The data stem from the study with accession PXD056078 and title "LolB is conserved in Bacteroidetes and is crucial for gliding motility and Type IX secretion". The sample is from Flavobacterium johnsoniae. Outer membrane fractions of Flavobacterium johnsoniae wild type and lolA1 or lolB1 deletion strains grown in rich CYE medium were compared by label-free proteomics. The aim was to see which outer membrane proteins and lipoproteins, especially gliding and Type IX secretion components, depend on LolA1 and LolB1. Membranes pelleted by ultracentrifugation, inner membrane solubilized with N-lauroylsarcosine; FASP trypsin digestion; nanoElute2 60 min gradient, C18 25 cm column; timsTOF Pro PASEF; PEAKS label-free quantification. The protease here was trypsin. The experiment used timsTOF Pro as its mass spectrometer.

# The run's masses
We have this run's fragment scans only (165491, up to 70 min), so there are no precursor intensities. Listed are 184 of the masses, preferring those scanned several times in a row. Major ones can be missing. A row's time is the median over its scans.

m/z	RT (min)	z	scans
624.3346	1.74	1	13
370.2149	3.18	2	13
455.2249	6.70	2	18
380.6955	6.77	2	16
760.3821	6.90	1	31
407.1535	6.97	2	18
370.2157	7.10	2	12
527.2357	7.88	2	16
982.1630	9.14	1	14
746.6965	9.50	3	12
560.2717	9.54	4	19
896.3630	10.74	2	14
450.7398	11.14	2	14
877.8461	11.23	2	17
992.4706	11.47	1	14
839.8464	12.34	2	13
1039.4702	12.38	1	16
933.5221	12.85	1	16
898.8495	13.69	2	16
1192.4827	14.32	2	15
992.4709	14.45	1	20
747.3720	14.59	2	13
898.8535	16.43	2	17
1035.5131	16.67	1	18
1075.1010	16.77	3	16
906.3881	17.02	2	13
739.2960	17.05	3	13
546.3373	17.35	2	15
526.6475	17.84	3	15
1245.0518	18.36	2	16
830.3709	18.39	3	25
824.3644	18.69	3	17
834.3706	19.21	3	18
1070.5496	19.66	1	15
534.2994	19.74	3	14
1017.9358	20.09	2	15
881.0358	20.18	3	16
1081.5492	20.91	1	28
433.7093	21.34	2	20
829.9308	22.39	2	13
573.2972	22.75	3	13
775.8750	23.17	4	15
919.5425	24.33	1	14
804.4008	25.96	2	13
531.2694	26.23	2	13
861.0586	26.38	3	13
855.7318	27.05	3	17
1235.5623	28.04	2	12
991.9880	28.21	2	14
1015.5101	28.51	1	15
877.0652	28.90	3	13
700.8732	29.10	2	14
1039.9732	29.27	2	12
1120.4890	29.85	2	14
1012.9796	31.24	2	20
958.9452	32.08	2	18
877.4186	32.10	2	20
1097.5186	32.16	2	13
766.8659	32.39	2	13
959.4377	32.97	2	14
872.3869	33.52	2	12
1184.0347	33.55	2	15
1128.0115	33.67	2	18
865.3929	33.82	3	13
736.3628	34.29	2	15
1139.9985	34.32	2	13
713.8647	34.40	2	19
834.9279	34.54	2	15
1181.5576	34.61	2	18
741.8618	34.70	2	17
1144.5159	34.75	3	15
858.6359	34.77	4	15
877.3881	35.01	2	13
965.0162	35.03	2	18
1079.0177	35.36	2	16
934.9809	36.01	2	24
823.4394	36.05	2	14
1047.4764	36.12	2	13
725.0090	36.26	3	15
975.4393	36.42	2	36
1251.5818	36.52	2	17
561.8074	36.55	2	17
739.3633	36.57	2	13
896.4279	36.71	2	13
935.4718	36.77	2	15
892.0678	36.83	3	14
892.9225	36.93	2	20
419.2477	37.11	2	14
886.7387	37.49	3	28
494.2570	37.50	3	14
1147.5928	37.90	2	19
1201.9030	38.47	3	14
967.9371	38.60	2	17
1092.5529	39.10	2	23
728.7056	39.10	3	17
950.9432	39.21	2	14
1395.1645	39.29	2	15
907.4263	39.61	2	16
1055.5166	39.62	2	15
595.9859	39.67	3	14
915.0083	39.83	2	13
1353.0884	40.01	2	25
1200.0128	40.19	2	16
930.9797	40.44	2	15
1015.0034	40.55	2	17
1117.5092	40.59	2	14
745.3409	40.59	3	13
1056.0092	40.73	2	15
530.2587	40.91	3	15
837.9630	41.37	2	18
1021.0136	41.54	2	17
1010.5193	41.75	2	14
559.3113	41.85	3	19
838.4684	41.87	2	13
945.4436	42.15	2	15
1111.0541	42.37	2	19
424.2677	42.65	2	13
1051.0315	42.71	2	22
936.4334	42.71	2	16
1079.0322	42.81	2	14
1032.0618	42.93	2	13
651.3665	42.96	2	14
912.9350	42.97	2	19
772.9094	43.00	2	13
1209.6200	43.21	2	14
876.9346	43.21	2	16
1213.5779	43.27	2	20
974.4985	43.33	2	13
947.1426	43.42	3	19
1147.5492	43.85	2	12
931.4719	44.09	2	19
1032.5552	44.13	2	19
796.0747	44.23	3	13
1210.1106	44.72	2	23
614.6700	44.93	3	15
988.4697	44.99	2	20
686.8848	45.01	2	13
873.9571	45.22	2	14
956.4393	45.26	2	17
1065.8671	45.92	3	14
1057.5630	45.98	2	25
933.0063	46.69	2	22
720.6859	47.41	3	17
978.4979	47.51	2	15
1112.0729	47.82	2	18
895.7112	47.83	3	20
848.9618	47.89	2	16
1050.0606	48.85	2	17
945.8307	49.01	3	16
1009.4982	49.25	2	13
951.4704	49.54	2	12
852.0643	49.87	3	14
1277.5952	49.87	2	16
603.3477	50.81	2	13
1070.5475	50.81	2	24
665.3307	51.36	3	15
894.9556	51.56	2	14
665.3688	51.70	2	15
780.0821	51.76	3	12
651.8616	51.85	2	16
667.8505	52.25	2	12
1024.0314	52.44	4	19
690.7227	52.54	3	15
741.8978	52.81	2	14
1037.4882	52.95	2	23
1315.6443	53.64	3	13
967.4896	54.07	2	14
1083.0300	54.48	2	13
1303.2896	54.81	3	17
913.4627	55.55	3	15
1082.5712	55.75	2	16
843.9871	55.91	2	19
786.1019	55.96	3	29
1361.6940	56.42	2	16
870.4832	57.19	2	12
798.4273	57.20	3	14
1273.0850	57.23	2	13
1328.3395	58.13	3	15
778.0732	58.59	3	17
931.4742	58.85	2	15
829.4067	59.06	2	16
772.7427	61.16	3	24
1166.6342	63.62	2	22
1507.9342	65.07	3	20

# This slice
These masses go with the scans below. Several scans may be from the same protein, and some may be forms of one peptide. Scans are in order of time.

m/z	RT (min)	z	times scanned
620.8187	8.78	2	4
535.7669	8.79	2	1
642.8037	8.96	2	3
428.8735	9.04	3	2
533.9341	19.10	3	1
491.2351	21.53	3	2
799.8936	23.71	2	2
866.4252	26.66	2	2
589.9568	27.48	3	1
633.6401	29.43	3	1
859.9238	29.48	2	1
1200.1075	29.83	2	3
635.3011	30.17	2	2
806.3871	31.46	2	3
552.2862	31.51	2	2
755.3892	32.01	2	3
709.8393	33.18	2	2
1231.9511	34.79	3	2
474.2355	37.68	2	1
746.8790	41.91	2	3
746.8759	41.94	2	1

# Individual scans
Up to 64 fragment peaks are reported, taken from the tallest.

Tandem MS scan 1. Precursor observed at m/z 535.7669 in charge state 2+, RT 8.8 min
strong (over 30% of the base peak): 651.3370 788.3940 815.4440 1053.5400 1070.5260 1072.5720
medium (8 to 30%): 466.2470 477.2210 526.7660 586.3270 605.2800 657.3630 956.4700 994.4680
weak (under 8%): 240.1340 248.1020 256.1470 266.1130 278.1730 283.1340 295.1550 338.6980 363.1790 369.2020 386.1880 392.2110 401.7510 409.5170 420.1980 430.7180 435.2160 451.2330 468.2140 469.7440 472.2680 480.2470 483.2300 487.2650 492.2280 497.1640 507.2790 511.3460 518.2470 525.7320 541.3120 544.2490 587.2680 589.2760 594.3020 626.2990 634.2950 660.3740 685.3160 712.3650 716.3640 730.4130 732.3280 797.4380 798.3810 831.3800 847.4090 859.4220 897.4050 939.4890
Best hit: NPAHGQPGHR
Match confidence: confident, 99%
Runners-up: none in contention
Protein: Hypothetical lipoprotein (Fjoh_1339, A5FK94)
Assigned peaks:
369.2020	y3
466.2470	y4
594.3020	y5
651.3370	y6
788.3940	y7
859.4220	y8
956.4700	y9
420.1980	b4
477.2210	b5
605.2800	b6
295.1550	y2-NH3
634.2950	y6-NH3
386.1880	y7-NH3++
266.1130	b3-NH3
587.2680	b6-H2O
685.3160	b7-NH3
526.7660	prec-H2O++
1070.5260	prec
363.1790	internal PAHG

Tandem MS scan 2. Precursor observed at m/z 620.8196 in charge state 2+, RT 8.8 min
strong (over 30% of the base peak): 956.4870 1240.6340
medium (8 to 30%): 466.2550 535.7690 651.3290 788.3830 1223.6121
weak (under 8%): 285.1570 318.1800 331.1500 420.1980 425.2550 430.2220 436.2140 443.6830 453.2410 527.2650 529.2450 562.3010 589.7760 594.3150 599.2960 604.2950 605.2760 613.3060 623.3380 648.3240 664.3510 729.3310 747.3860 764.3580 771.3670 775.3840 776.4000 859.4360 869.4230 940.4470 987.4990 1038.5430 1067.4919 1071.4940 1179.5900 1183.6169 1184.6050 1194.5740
Relative to scan 1, this peptide measures about 170.11 Da heavier. The peaks in common include scan 1's y4, y5, y6, y8 and y9. Moved by the same mass: scan 1's b6 to 775.3840 (b8 here).
Best hit: GLNPAHGQPGHR
Match confidence: leaning, 80%
Runners-up: GINPAHGQPGHR, doubtful, 15%
Protein: Hypothetical lipoprotein (Fjoh_1339, A5FK94)
Assigned peaks (top candidate):
466.2550	y4
594.3150	y5
651.3290	y6
859.4360	y8
430.2220	y8++
956.4870	y9
535.7690	y10++
1183.6169	y11
285.1570	b3
453.2410	b5
775.3840	b8
771.3670	y7-NH3
425.2550	a5
1240.6340	prec

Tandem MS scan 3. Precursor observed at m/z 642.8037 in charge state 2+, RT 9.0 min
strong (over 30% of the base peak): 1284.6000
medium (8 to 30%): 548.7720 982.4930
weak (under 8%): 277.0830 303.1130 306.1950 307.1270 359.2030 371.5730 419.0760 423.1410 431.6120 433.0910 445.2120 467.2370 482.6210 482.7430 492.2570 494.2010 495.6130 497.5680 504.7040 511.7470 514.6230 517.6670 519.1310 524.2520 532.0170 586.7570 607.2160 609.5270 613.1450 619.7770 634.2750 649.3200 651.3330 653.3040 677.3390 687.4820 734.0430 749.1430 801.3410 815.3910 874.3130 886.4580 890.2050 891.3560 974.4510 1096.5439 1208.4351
Best hit: GMNPPHGQPGHR
Match confidence: fairly confident, 90%
Runners-up: none in contention
Protein: Hypothetical lipoprotein (Fjoh_1339, A5FK94)
Assigned peaks:
651.3330	y6
982.4930	y9
1096.5439	y10
548.7720	y10++
303.1130	b3
634.2750	b6
801.3410	b8-H2O
1284.6000	prec

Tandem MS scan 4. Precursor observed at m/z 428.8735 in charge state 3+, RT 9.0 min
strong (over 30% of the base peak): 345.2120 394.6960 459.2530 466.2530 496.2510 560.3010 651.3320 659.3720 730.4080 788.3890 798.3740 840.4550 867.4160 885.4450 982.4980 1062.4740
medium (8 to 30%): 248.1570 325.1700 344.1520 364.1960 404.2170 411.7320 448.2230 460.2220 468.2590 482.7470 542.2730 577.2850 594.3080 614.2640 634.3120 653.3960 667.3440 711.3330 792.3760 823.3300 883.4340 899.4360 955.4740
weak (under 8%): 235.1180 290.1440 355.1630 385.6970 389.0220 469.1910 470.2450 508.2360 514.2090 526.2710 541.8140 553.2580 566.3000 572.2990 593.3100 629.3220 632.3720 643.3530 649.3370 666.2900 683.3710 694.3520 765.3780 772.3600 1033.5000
Best hit: GMNPPHGQPGHR
Match confidence: confident, 99%
Runners-up: none in contention
Protein: Hypothetical lipoprotein (Fjoh_1339, A5FK94)
Assigned peaks:
466.2530	y4
594.3080	y5
651.3320	y6
788.3890	y7
394.6960	y7++
885.4450	y8
982.4980	y9
577.2850	y5-NH3
634.3120	y6-NH3
Looks chimeric with: QAVTNPTK (2+, m/z 429.74): y3 345.2120, y4 459.2530, y5 560.3010, y6 659.3720, y7 730.4080

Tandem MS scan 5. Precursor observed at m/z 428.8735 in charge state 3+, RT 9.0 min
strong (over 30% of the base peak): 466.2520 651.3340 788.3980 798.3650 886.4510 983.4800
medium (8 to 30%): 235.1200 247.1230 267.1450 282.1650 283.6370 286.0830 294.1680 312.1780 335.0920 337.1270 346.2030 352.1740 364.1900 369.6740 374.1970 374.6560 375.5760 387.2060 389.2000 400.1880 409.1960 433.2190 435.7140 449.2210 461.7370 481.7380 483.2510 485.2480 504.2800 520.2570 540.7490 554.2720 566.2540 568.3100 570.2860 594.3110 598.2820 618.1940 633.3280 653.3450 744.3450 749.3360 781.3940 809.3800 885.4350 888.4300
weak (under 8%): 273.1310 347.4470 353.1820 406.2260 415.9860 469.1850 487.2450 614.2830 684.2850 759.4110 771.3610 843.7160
Same precursor as scan 4 and at about the same time. Recurring here: scan 4's y4, y5, y6, y7 and y8.
Best hit: GMNPPHGQPGHR
Match confidence: confident, 99%
Runners-up: none in contention
Protein: Hypothetical lipoprotein (Fjoh_1339, A5FK94)
Assigned peaks:
312.1780	y2
466.2520	y4
594.3110	y5
651.3340	y6
788.3980	y7
885.4350	y8
294.1680	y2-H2O
352.1740	y3-NH3
449.2210	y4-NH3
771.3610	y7-NH3
286.0830	b3-NH3

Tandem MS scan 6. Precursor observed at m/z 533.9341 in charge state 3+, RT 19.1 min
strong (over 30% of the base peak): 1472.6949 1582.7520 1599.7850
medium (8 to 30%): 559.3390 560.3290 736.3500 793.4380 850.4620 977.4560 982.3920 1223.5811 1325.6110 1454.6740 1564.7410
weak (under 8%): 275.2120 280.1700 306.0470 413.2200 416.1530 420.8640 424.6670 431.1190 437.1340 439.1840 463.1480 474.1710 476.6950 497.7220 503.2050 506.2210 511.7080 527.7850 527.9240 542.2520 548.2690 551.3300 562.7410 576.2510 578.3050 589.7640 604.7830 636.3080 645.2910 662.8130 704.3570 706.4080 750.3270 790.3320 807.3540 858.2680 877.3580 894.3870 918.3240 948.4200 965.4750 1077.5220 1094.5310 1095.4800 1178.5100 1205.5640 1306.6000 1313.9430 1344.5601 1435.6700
Best hit: KFTEEDGSFHFKK
Match confidence: confident, 99%
Runners-up: none in contention
Protein: DNA-binding protein (SAMN05444388_10662, A0A1M5PUZ5)
Assigned peaks:
275.2120	y2
559.3390	y4
280.1700	y4++
706.4080	y5
793.4380	y6
850.4620	y7
965.4750	y8
1094.5310	y9
1223.5811	y10
662.8130	y11++
736.3500	y12++
750.3270	b6
807.3540	b7
894.3870	b8
1178.5100	b10
589.7640	b10++
1205.5640	y10-H2O
1306.6000	y11-H2O
1454.6740	y12-NH3
790.3320	b7-NH3
877.3580	b8-NH3
439.1840	b8-NH3++
1435.6700	b12-H2O
527.9240	prec-H2O+++
1599.7850	prec

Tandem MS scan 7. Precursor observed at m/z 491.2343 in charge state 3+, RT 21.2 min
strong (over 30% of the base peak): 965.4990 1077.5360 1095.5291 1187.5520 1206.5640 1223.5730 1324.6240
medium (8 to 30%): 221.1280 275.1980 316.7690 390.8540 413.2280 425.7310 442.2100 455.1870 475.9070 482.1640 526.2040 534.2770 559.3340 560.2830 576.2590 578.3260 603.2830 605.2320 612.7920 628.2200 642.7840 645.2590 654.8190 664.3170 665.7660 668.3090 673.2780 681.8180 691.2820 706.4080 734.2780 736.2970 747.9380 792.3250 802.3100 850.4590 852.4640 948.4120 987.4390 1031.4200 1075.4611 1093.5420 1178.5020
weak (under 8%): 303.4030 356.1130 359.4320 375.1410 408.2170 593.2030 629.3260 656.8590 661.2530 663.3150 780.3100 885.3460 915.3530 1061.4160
Compared with scan 6, the neutral mass is about 128.10 Da lighter. The peaks in common include that scan's y4, y5, y7 and y10.
Best hit: FTEEDGSFHFKK
Match confidence: confident, 98%
Runners-up: none in contention
Protein: DNA-binding protein (SAMN05444388_10662, A0A1M5PUZ5)
Assigned peaks:
559.3340	y4
706.4080	y5
850.4590	y7
425.7310	y7++
965.4990	y8
1223.5730	y10
1324.6240	y11
442.2100	y11+++
1206.5640	y10-NH3
603.2830	y10-H2O++
661.2530	b6-H2O
221.1280	a2
413.2280	internal HFK

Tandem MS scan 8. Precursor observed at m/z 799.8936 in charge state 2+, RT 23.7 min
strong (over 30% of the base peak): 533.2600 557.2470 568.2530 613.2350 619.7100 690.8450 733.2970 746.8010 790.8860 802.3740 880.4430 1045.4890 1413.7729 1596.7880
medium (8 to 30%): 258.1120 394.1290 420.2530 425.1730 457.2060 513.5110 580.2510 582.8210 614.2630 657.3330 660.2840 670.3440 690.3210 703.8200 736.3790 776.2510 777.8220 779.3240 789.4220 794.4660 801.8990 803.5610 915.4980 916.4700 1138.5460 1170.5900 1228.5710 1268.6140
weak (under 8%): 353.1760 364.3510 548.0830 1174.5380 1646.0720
Best hit: not identified

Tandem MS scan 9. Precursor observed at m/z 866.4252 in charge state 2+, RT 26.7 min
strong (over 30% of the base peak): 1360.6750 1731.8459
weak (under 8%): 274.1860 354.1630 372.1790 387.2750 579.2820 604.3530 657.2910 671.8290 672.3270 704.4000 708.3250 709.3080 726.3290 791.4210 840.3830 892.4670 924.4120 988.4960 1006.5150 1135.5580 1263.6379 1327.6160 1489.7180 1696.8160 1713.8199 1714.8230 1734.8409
Best hit: ELEPQENTSTSELVR
Match confidence: confident, 99%
Runners-up: none in contention
Protein: Hypothetical lipoprotein (Fjoh_1339, A5FK94)
Assigned peaks:
274.1860	y2
387.2750	y3
704.4000	y6
791.4210	y7
892.4670	y8
1006.5150	y9
1135.5580	y10
1263.6379	y11
1360.6750	y12
1489.7180	y13
372.1790	b3
726.3290	b6
840.3830	b7
988.4960	y9-H2O
671.8290	y12-H2O++
672.3270	y12-NH3++
354.1630	b3-H2O
579.2820	b5-H2O
708.3250	b6-H2O
709.3080	b6-NH3
924.4120	b8-NH3
1731.8459	prec
657.2910	internal PQENTS

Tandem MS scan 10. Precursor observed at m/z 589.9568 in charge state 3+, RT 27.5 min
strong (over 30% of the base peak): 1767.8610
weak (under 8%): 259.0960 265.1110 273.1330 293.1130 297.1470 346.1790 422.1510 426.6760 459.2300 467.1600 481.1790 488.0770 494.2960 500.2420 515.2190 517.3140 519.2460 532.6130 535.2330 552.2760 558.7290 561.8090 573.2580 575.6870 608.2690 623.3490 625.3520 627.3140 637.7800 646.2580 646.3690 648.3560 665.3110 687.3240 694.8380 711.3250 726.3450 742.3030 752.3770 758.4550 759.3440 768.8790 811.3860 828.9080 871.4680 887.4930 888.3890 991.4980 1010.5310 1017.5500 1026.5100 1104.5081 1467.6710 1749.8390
Best hit: RENDMLEKEEIFSK
Match confidence: confident, 99%
Runners-up: none in contention
Protein: DNA-binding protein (SAMN05444388_10662, A0A1M5PUZ5)
Assigned peaks:
494.2960	y4
623.3490	y5
752.3770	y6
561.8090	y9++
627.3140	y10++
515.2190	b4
646.2580	b5
759.3440	b6
888.3890	b7
573.2580	b9++
637.7800	b10++
811.3860	b13++
991.4980	y8-H2O
1767.8610	prec

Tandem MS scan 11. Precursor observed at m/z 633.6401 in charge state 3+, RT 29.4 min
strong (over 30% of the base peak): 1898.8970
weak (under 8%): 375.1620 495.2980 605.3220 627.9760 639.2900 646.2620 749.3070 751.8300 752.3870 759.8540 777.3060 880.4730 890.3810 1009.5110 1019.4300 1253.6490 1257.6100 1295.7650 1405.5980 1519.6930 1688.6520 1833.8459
Compared with scan 10, the neutral mass is about 131.05 Da heavier. Shared peaks include that scan's y6. Moved by the same mass: scan 10's b4 to 646.2620 (b5 here), b5 to 777.3060 (b6 here), b6 to 890.3810 (b7 here), b7 to 1019.4300 (b8 here).
Best hit: MRENDMLEKEEIFSK
Match confidence: confident, 99%
Runners-up: none in contention
Protein: DNA-binding protein (SAMN05444388_10662, A0A1M5PUZ5)
Assigned peaks:
752.3870	y6
880.4730	y7
1009.5110	y8
1253.6490	y10
646.2620	b5
777.3060	b6
890.3810	b7
1019.4300	b8
1405.5980	b11
759.8540	b12++
605.3220	y5-H2O
749.3070	a6
1898.8970	prec

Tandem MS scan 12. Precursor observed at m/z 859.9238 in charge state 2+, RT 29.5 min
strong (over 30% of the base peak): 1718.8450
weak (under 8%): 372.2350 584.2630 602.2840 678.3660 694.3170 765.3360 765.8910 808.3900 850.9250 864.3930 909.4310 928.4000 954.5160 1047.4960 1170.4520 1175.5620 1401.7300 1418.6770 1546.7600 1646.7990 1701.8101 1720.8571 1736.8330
Best hit: ATKADDYYITITESK
Match confidence: fairly confident, 90%
Runners-up: none in contention
Protein: DNA-binding protein (SAMN05444388_10662, A0A1M5PUZ5)
Assigned peaks:
678.3660	y6
954.5160	y8
1418.6770	y12
1546.7600	y13
602.2840	b6
765.3360	b7
928.4000	b8
584.2630	b6-H2O
850.9250	prec-H2O++
1718.8450	prec

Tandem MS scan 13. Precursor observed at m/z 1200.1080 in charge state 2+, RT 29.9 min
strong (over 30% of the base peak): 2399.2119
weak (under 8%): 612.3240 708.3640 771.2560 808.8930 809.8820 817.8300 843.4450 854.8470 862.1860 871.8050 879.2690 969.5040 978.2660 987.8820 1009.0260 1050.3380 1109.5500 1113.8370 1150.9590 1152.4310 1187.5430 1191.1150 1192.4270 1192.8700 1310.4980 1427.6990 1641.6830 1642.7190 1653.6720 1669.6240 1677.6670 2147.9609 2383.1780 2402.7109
Best hit: TPSVVQQTQASPSNPNTVLSDTK
Match confidence: tentative, 60%
Runners-up: none in contention
Protein: Hypothetical lipoprotein (Fjoh_1339, A5FK94), if the peptide is right
Assigned peaks:
612.3240	b6
969.5040	b9
1109.5500	b11-H2O
1191.1150	prec-H2O++
2399.2119	prec

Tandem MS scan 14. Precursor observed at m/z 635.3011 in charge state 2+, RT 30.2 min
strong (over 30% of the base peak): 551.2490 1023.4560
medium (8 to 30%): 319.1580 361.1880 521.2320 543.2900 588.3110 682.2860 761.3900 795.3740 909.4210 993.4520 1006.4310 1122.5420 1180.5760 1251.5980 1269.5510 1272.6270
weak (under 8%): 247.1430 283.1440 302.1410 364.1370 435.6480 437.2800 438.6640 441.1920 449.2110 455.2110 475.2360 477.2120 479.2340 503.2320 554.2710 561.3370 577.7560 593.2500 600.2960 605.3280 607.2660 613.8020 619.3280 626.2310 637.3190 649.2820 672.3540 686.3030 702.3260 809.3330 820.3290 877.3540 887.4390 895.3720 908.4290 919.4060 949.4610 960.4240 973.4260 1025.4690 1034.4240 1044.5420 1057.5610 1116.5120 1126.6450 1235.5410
Best hit: no reliable match

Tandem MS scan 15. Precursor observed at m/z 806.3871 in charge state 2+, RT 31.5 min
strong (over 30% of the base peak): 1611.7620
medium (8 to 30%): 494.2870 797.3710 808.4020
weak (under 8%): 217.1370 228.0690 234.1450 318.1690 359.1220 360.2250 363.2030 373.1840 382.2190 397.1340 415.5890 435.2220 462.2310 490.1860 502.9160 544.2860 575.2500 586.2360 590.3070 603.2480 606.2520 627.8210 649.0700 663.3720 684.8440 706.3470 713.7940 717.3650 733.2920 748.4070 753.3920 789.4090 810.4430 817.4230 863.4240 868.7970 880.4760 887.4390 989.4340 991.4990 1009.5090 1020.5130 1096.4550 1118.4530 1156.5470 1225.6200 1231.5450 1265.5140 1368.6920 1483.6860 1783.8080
Against scan 11, this peptide measures about 287.14 Da lighter. Recurring here: scan 11's y7 and y8. Moved by the same mass: that scan's b5 to 359.1220 (b3 here), b7 to 603.2480 (b5 here), b11 to 1118.4530 (b9 here).
Best hit: ENDMLEKEEIFSK
Match confidence: confident, 99%
Runners-up: none in contention
Protein: DNA-binding protein (SAMN05444388_10662, A0A1M5PUZ5)
Assigned peaks:
234.1450	y2
880.4760	y7
1009.5090	y8
1368.6920	y11
684.8440	y11++
359.1220	b3
603.2480	b5
989.4340	b8
1118.4530	b9
1231.5450	b10
363.2030	y3-H2O
991.4990	y8-H2O
575.2500	a5
797.3710	prec-H2O++
1611.7620	prec

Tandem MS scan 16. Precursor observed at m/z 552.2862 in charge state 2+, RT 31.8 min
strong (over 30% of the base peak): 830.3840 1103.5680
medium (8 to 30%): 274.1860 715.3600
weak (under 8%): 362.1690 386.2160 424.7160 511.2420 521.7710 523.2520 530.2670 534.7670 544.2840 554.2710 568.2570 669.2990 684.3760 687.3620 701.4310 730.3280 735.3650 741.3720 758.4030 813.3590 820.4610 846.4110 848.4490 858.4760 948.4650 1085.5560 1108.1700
Best hit: RTYFFDVR
Match confidence: fairly confident, 90%
Runners-up: none in contention
Protein: DNA-binding protein (SAMN05444388_10662, A0A1M5PUZ5)
Assigned peaks:
274.1860	y2
846.4110	y6
715.3600	b5
830.3840	b6
813.3590	b6-NH3
687.3620	a5
1103.5680	prec
362.1690	internal FDV

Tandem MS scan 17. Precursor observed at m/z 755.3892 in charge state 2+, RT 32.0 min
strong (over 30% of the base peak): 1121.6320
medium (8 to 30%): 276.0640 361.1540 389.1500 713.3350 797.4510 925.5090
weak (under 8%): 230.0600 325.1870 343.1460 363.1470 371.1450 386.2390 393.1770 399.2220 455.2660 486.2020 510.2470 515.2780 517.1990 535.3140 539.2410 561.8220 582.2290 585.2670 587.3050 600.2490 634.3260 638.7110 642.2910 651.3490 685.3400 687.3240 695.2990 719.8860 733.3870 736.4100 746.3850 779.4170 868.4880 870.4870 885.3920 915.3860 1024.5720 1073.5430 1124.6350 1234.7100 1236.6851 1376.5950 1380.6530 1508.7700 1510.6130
Best hit: C[Carbamidomethyl]DIPVGAPLNSPAAK
Match confidence: confident, 99%
Runners-up: none in contention
Protein: Hypothetical lipoprotein (Fjoh_1339, A5FK94)
Assigned peaks:
386.2390	y4
797.4510	y8
868.4880	y9
925.5090	y10
1024.5720	y11
1121.6320	y12
1234.7100	y13
276.0640	b2
389.1500	b3
486.2020	b4
585.2670	b5
642.2910	b6
713.3350	b7
455.2660	y5-H2O
361.1540	a3
746.3850	prec-H2O++
325.1870	internal PLN

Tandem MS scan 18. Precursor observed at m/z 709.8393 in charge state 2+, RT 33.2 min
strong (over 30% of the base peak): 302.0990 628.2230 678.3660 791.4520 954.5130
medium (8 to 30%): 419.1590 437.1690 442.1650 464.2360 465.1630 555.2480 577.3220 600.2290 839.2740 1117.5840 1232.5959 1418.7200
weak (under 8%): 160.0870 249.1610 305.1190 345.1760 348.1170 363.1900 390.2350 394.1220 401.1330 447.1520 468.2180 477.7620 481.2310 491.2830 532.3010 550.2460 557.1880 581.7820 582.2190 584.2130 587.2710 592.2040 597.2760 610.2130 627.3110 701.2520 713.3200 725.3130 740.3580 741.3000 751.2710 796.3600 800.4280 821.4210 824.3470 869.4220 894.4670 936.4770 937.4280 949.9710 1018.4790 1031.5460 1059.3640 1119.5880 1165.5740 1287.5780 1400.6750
Compared with scan 12, the neutral mass is about 300.17 Da lighter. Shared peaks include that scan's y6 and y8. Shifted by that mass: scan 12's b7 to 465.1630 (b4 here), b8 to 628.2230 (b5 here).
Best hit: ADDYYITITESK
Match confidence: confident, 99%
Runners-up: none in contention
Protein: DNA-binding protein (SAMN05444388_10662, A0A1M5PUZ5)
Assigned peaks:
363.1900	y3
464.2360	y4
577.3220	y5
678.3660	y6
791.4520	y7
954.5130	y8
477.7620	y8++
1117.5840	y9
1232.5959	y10
302.0990	b3
465.1630	b4
628.2230	b5
741.3000	b6
345.1760	y3-H2O
447.1520	b4-H2O
610.2130	b5-H2O
824.3470	b7-H2O
937.4280	b8-H2O
437.1690	a4
600.2290	a5
713.3200	a6
394.1220	internal DDY
442.1650	internal DYY
555.2480	internal DYYI
557.1880	internal DDYY

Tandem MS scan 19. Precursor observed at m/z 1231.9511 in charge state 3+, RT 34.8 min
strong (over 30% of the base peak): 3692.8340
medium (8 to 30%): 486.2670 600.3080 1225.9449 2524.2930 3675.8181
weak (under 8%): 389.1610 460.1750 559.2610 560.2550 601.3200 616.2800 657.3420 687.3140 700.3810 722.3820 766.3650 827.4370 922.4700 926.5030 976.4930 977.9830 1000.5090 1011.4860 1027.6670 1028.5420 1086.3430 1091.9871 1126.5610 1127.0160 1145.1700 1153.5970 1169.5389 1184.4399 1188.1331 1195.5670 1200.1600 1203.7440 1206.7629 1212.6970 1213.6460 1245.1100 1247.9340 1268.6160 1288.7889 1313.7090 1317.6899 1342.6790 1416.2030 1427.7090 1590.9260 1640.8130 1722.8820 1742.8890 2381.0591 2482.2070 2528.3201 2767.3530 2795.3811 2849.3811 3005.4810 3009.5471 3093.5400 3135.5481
Best hit: C[Carbamidomethyl]DIAVGAPLNSAPTQQVQTTQAQTGQTVQVNPNQK with an M+1 precursor
Match confidence: fairly confident, 90%
Runners-up: none in contention
Protein: Hypothetical lipoprotein (Fjoh_1339, A5FK94)
Assigned peaks:
486.2670	y4
600.3080	y5
827.4370	y7
926.5030	y8
657.3420	y12++
1640.8130	y15
2524.2930	y23
559.2610	b5
616.2800	b6
687.3140	b7
1011.4860	b10
1169.5389	b12
1722.8820	b17
2767.3530	b27
3093.5400	b30
766.3650	b8-H2O
2849.3811	b28-NH3
1225.9449	prec-NH3+++
3692.8340	prec

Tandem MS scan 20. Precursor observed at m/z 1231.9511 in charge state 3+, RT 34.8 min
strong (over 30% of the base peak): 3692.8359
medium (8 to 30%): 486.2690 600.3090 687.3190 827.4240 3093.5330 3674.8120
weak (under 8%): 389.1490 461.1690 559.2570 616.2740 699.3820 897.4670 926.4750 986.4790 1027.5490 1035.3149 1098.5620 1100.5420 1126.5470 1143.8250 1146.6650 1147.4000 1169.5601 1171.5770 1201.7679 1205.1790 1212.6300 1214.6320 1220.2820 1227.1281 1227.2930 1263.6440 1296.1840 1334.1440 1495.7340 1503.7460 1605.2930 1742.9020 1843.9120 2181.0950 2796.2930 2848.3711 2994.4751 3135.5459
Best hit: C[Carbamidomethyl]DIAVGAPLNSAPTQQVQTTQAQTGQTVQVNPNQK with an M+1 precursor
Match confidence: tentative, 50%
Runners-up: C[Carbamidomethyl]DIAVGAPLNSAPTQQVQTTQAQ[Deamidated]TGQTVQVNPNQK, doubtful, 30%; C[Carbamidomethyl]DIAVGAPLNSAPTQQVQTTQ[Deamidated]AQTGQTVQVNPNQK, doubtful, 10%
Protein: Hypothetical lipoprotein (Fjoh_1339, A5FK94)
Assigned peaks (top candidate):
486.2690	y4
600.3090	y5
699.3820	y6
827.4240	y7
1027.5490	y9
1212.6300	y11
1503.7460	y28++
389.1490	b3
559.2570	b5
616.2740	b6
687.3190	b7
897.4670	b9
1169.5601	b12
1495.7340	b15
2181.0950	b21
2994.4751	b29
3093.5330	b30
2848.3711	b28-H2O
3692.8359	prec

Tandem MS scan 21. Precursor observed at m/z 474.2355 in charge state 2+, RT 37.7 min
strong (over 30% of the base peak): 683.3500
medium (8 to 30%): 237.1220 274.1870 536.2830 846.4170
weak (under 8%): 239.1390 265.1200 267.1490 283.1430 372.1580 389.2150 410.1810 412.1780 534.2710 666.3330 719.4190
Best hit: TYFFDVR
Match confidence: confident, 99%
Runners-up: none in contention
Protein: DNA-binding protein (SAMN05444388_10662, A0A1M5PUZ5)
Assigned peaks:
274.1870	y2
389.2150	y3
536.2830	y4
683.3500	y5
846.4170	y6
265.1200	b2
666.3330	y5-NH3
237.1220	a2

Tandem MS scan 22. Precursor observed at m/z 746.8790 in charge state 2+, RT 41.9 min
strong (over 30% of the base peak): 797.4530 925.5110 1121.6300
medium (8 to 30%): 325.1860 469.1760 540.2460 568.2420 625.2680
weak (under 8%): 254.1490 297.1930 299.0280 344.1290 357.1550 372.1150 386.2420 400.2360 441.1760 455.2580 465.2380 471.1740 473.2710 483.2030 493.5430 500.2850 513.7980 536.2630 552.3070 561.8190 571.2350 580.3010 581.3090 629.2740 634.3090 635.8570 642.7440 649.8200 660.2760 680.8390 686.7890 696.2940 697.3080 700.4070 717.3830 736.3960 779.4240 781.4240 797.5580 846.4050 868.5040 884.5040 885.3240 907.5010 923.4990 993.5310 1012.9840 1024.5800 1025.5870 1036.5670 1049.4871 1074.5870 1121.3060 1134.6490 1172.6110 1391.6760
Relative to scan 17, this peptide measures about 17.02 Da lighter. Recurring here: that scan's y4, y8, y9, y10, y11 and y12. Moved by the same mass: that scan's b4 to 469.1760, b5 to 568.2420, b6 to 625.2680.
Best hit: C[Pyro-carbamidomethyl]DIPVGAPLNSPAAK
Match confidence: leaning, 70%
Runners-up: none in contention
Protein: Hypothetical lipoprotein (Fjoh_1339, A5FK94), if the peptide is right
Assigned peaks:
386.2420	y4
473.2710	y5
700.4070	y7
797.4530	y8
868.5040	y9
925.5110	y10
1024.5800	y11
1121.6300	y12
372.1150	b3
469.1760	b4
568.2420	b5
625.2680	b6
696.2940	b7
455.2580	y5-H2O
907.5010	y10-H2O
552.3070	y12-H2O++
344.1290	a3
540.2460	a5
254.1490	internal PVG
325.1860	internal PLN
1025.5870	y11 iso1

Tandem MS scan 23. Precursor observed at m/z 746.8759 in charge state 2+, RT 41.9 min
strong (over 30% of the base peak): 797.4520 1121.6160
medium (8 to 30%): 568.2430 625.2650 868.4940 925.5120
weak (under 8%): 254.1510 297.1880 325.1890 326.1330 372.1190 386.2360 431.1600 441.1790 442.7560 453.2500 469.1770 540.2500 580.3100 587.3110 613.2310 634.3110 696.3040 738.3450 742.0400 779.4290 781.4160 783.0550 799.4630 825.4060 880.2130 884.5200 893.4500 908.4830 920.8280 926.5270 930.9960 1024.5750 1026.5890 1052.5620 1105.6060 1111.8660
Compared with scan 17, the neutral mass is about 17.03 Da lighter. Shared peaks include that scan's y4, y8, y9, y10, y11 and y12. Shifted by that mass: scan 17's b3 to 372.1190, b4 to 469.1770, b5 to 568.2430, b6 to 625.2650, b7 to 696.3040.
Best hit: C[Pyro-carbamidomethyl]DIPVGAPLNSPAAK
Match confidence: leaning, 70%
Runners-up: none in contention
Protein: Hypothetical lipoprotein (Fjoh_1339, A5FK94), if the peptide is right
Assigned peaks:
386.2360	y4
587.3110	y6
797.4520	y8
868.4940	y9
925.5120	y10
1024.5750	y11
1121.6160	y12
372.1190	b3
469.1770	b4
568.2430	b5
625.2650	b6
696.3040	b7
779.4290	y8-H2O
908.4830	y10-NH3
441.1790	a4
540.2500	a5
254.1510	internal PVG
325.1890	internal PLN
580.3100	internal PLNSPA

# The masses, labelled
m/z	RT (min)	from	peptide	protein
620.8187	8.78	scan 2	GLNPAHGQPGHR (I or L uncertain)	Hypothetical lipoprotein (A5FK94)
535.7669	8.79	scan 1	NPAHGQPGHR	Hypothetical lipoprotein (A5FK94)
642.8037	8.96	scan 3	GMNPPHGQPGHR	Hypothetical lipoprotein (A5FK94)
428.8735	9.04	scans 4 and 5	GMNPPHGQPGHR	Hypothetical lipoprotein (A5FK94)
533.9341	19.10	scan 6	KFTEEDGSFHFKK	DNA-binding protein (A0A1M5PUZ5)
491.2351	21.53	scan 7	FTEEDGSFHFKK	DNA-binding protein (A0A1M5PUZ5)
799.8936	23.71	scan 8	unlabelled	-
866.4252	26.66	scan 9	ELEPQENTSTSELVR	Hypothetical lipoprotein (A5FK94)
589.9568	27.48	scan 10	RENDMLEKEEIFSK	DNA-binding protein (A0A1M5PUZ5)
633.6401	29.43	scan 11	MRENDMLEKEEIFSK	DNA-binding protein (A0A1M5PUZ5)
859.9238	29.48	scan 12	ATKADDYYITITESK	DNA-binding protein (A0A1M5PUZ5)
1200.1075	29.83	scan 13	TPSVVQQTQASPSNPNTVLSDTK (uncertain)	Hypothetical lipoprotein (A5FK94), if the peptide is right
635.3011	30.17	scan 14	unlabelled	-
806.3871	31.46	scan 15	ENDMLEKEEIFSK	DNA-binding protein (A0A1M5PUZ5)
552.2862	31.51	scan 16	RTYFFDVR	DNA-binding protein (A0A1M5PUZ5)
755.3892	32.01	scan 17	C[Carbamidomethyl]DIPVGAPLNSPAAK	Hypothetical lipoprotein (A5FK94)
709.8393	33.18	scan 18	ADDYYITITESK	DNA-binding protein (A0A1M5PUZ5)
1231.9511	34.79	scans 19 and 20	C[Carbamidomethyl]DIAVGAPLNSAPTQQVQTTQAQTGQTVQVNPNQK with an M+1 precursor	Hypothetical lipoprotein (A5FK94)
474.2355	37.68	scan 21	TYFFDVR	DNA-binding protein (A0A1M5PUZ5)
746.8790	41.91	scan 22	C[Pyro-carbamidomethyl]DIPVGAPLNSPAAK (uncertain)	Hypothetical lipoprotein (A5FK94), if the peptide is right
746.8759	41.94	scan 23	C[Pyro-carbamidomethyl]DIPVGAPLNSPAAK (uncertain)	Hypothetical lipoprotein (A5FK94), if the peptide is right

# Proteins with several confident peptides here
- Scans 1, 2, 3, 4, 5, 9, 17, 19 and 20: 6 peptides of Hypothetical lipoprotein (Fjoh_1339, A5FK94). These scans cover residues 23-37, 70-116 and 131-157 of its 222 residues. Scans 13, 22 and 23 may belong here too.
- Scans 6, 7, 10, 11, 12, 15, 16, 18 and 21: 9 peptides of DNA-binding protein (SAMN05444388_10662, A0A1M5PUZ5). These scans cover residues 6-20 and 27-62 of its 127 residues.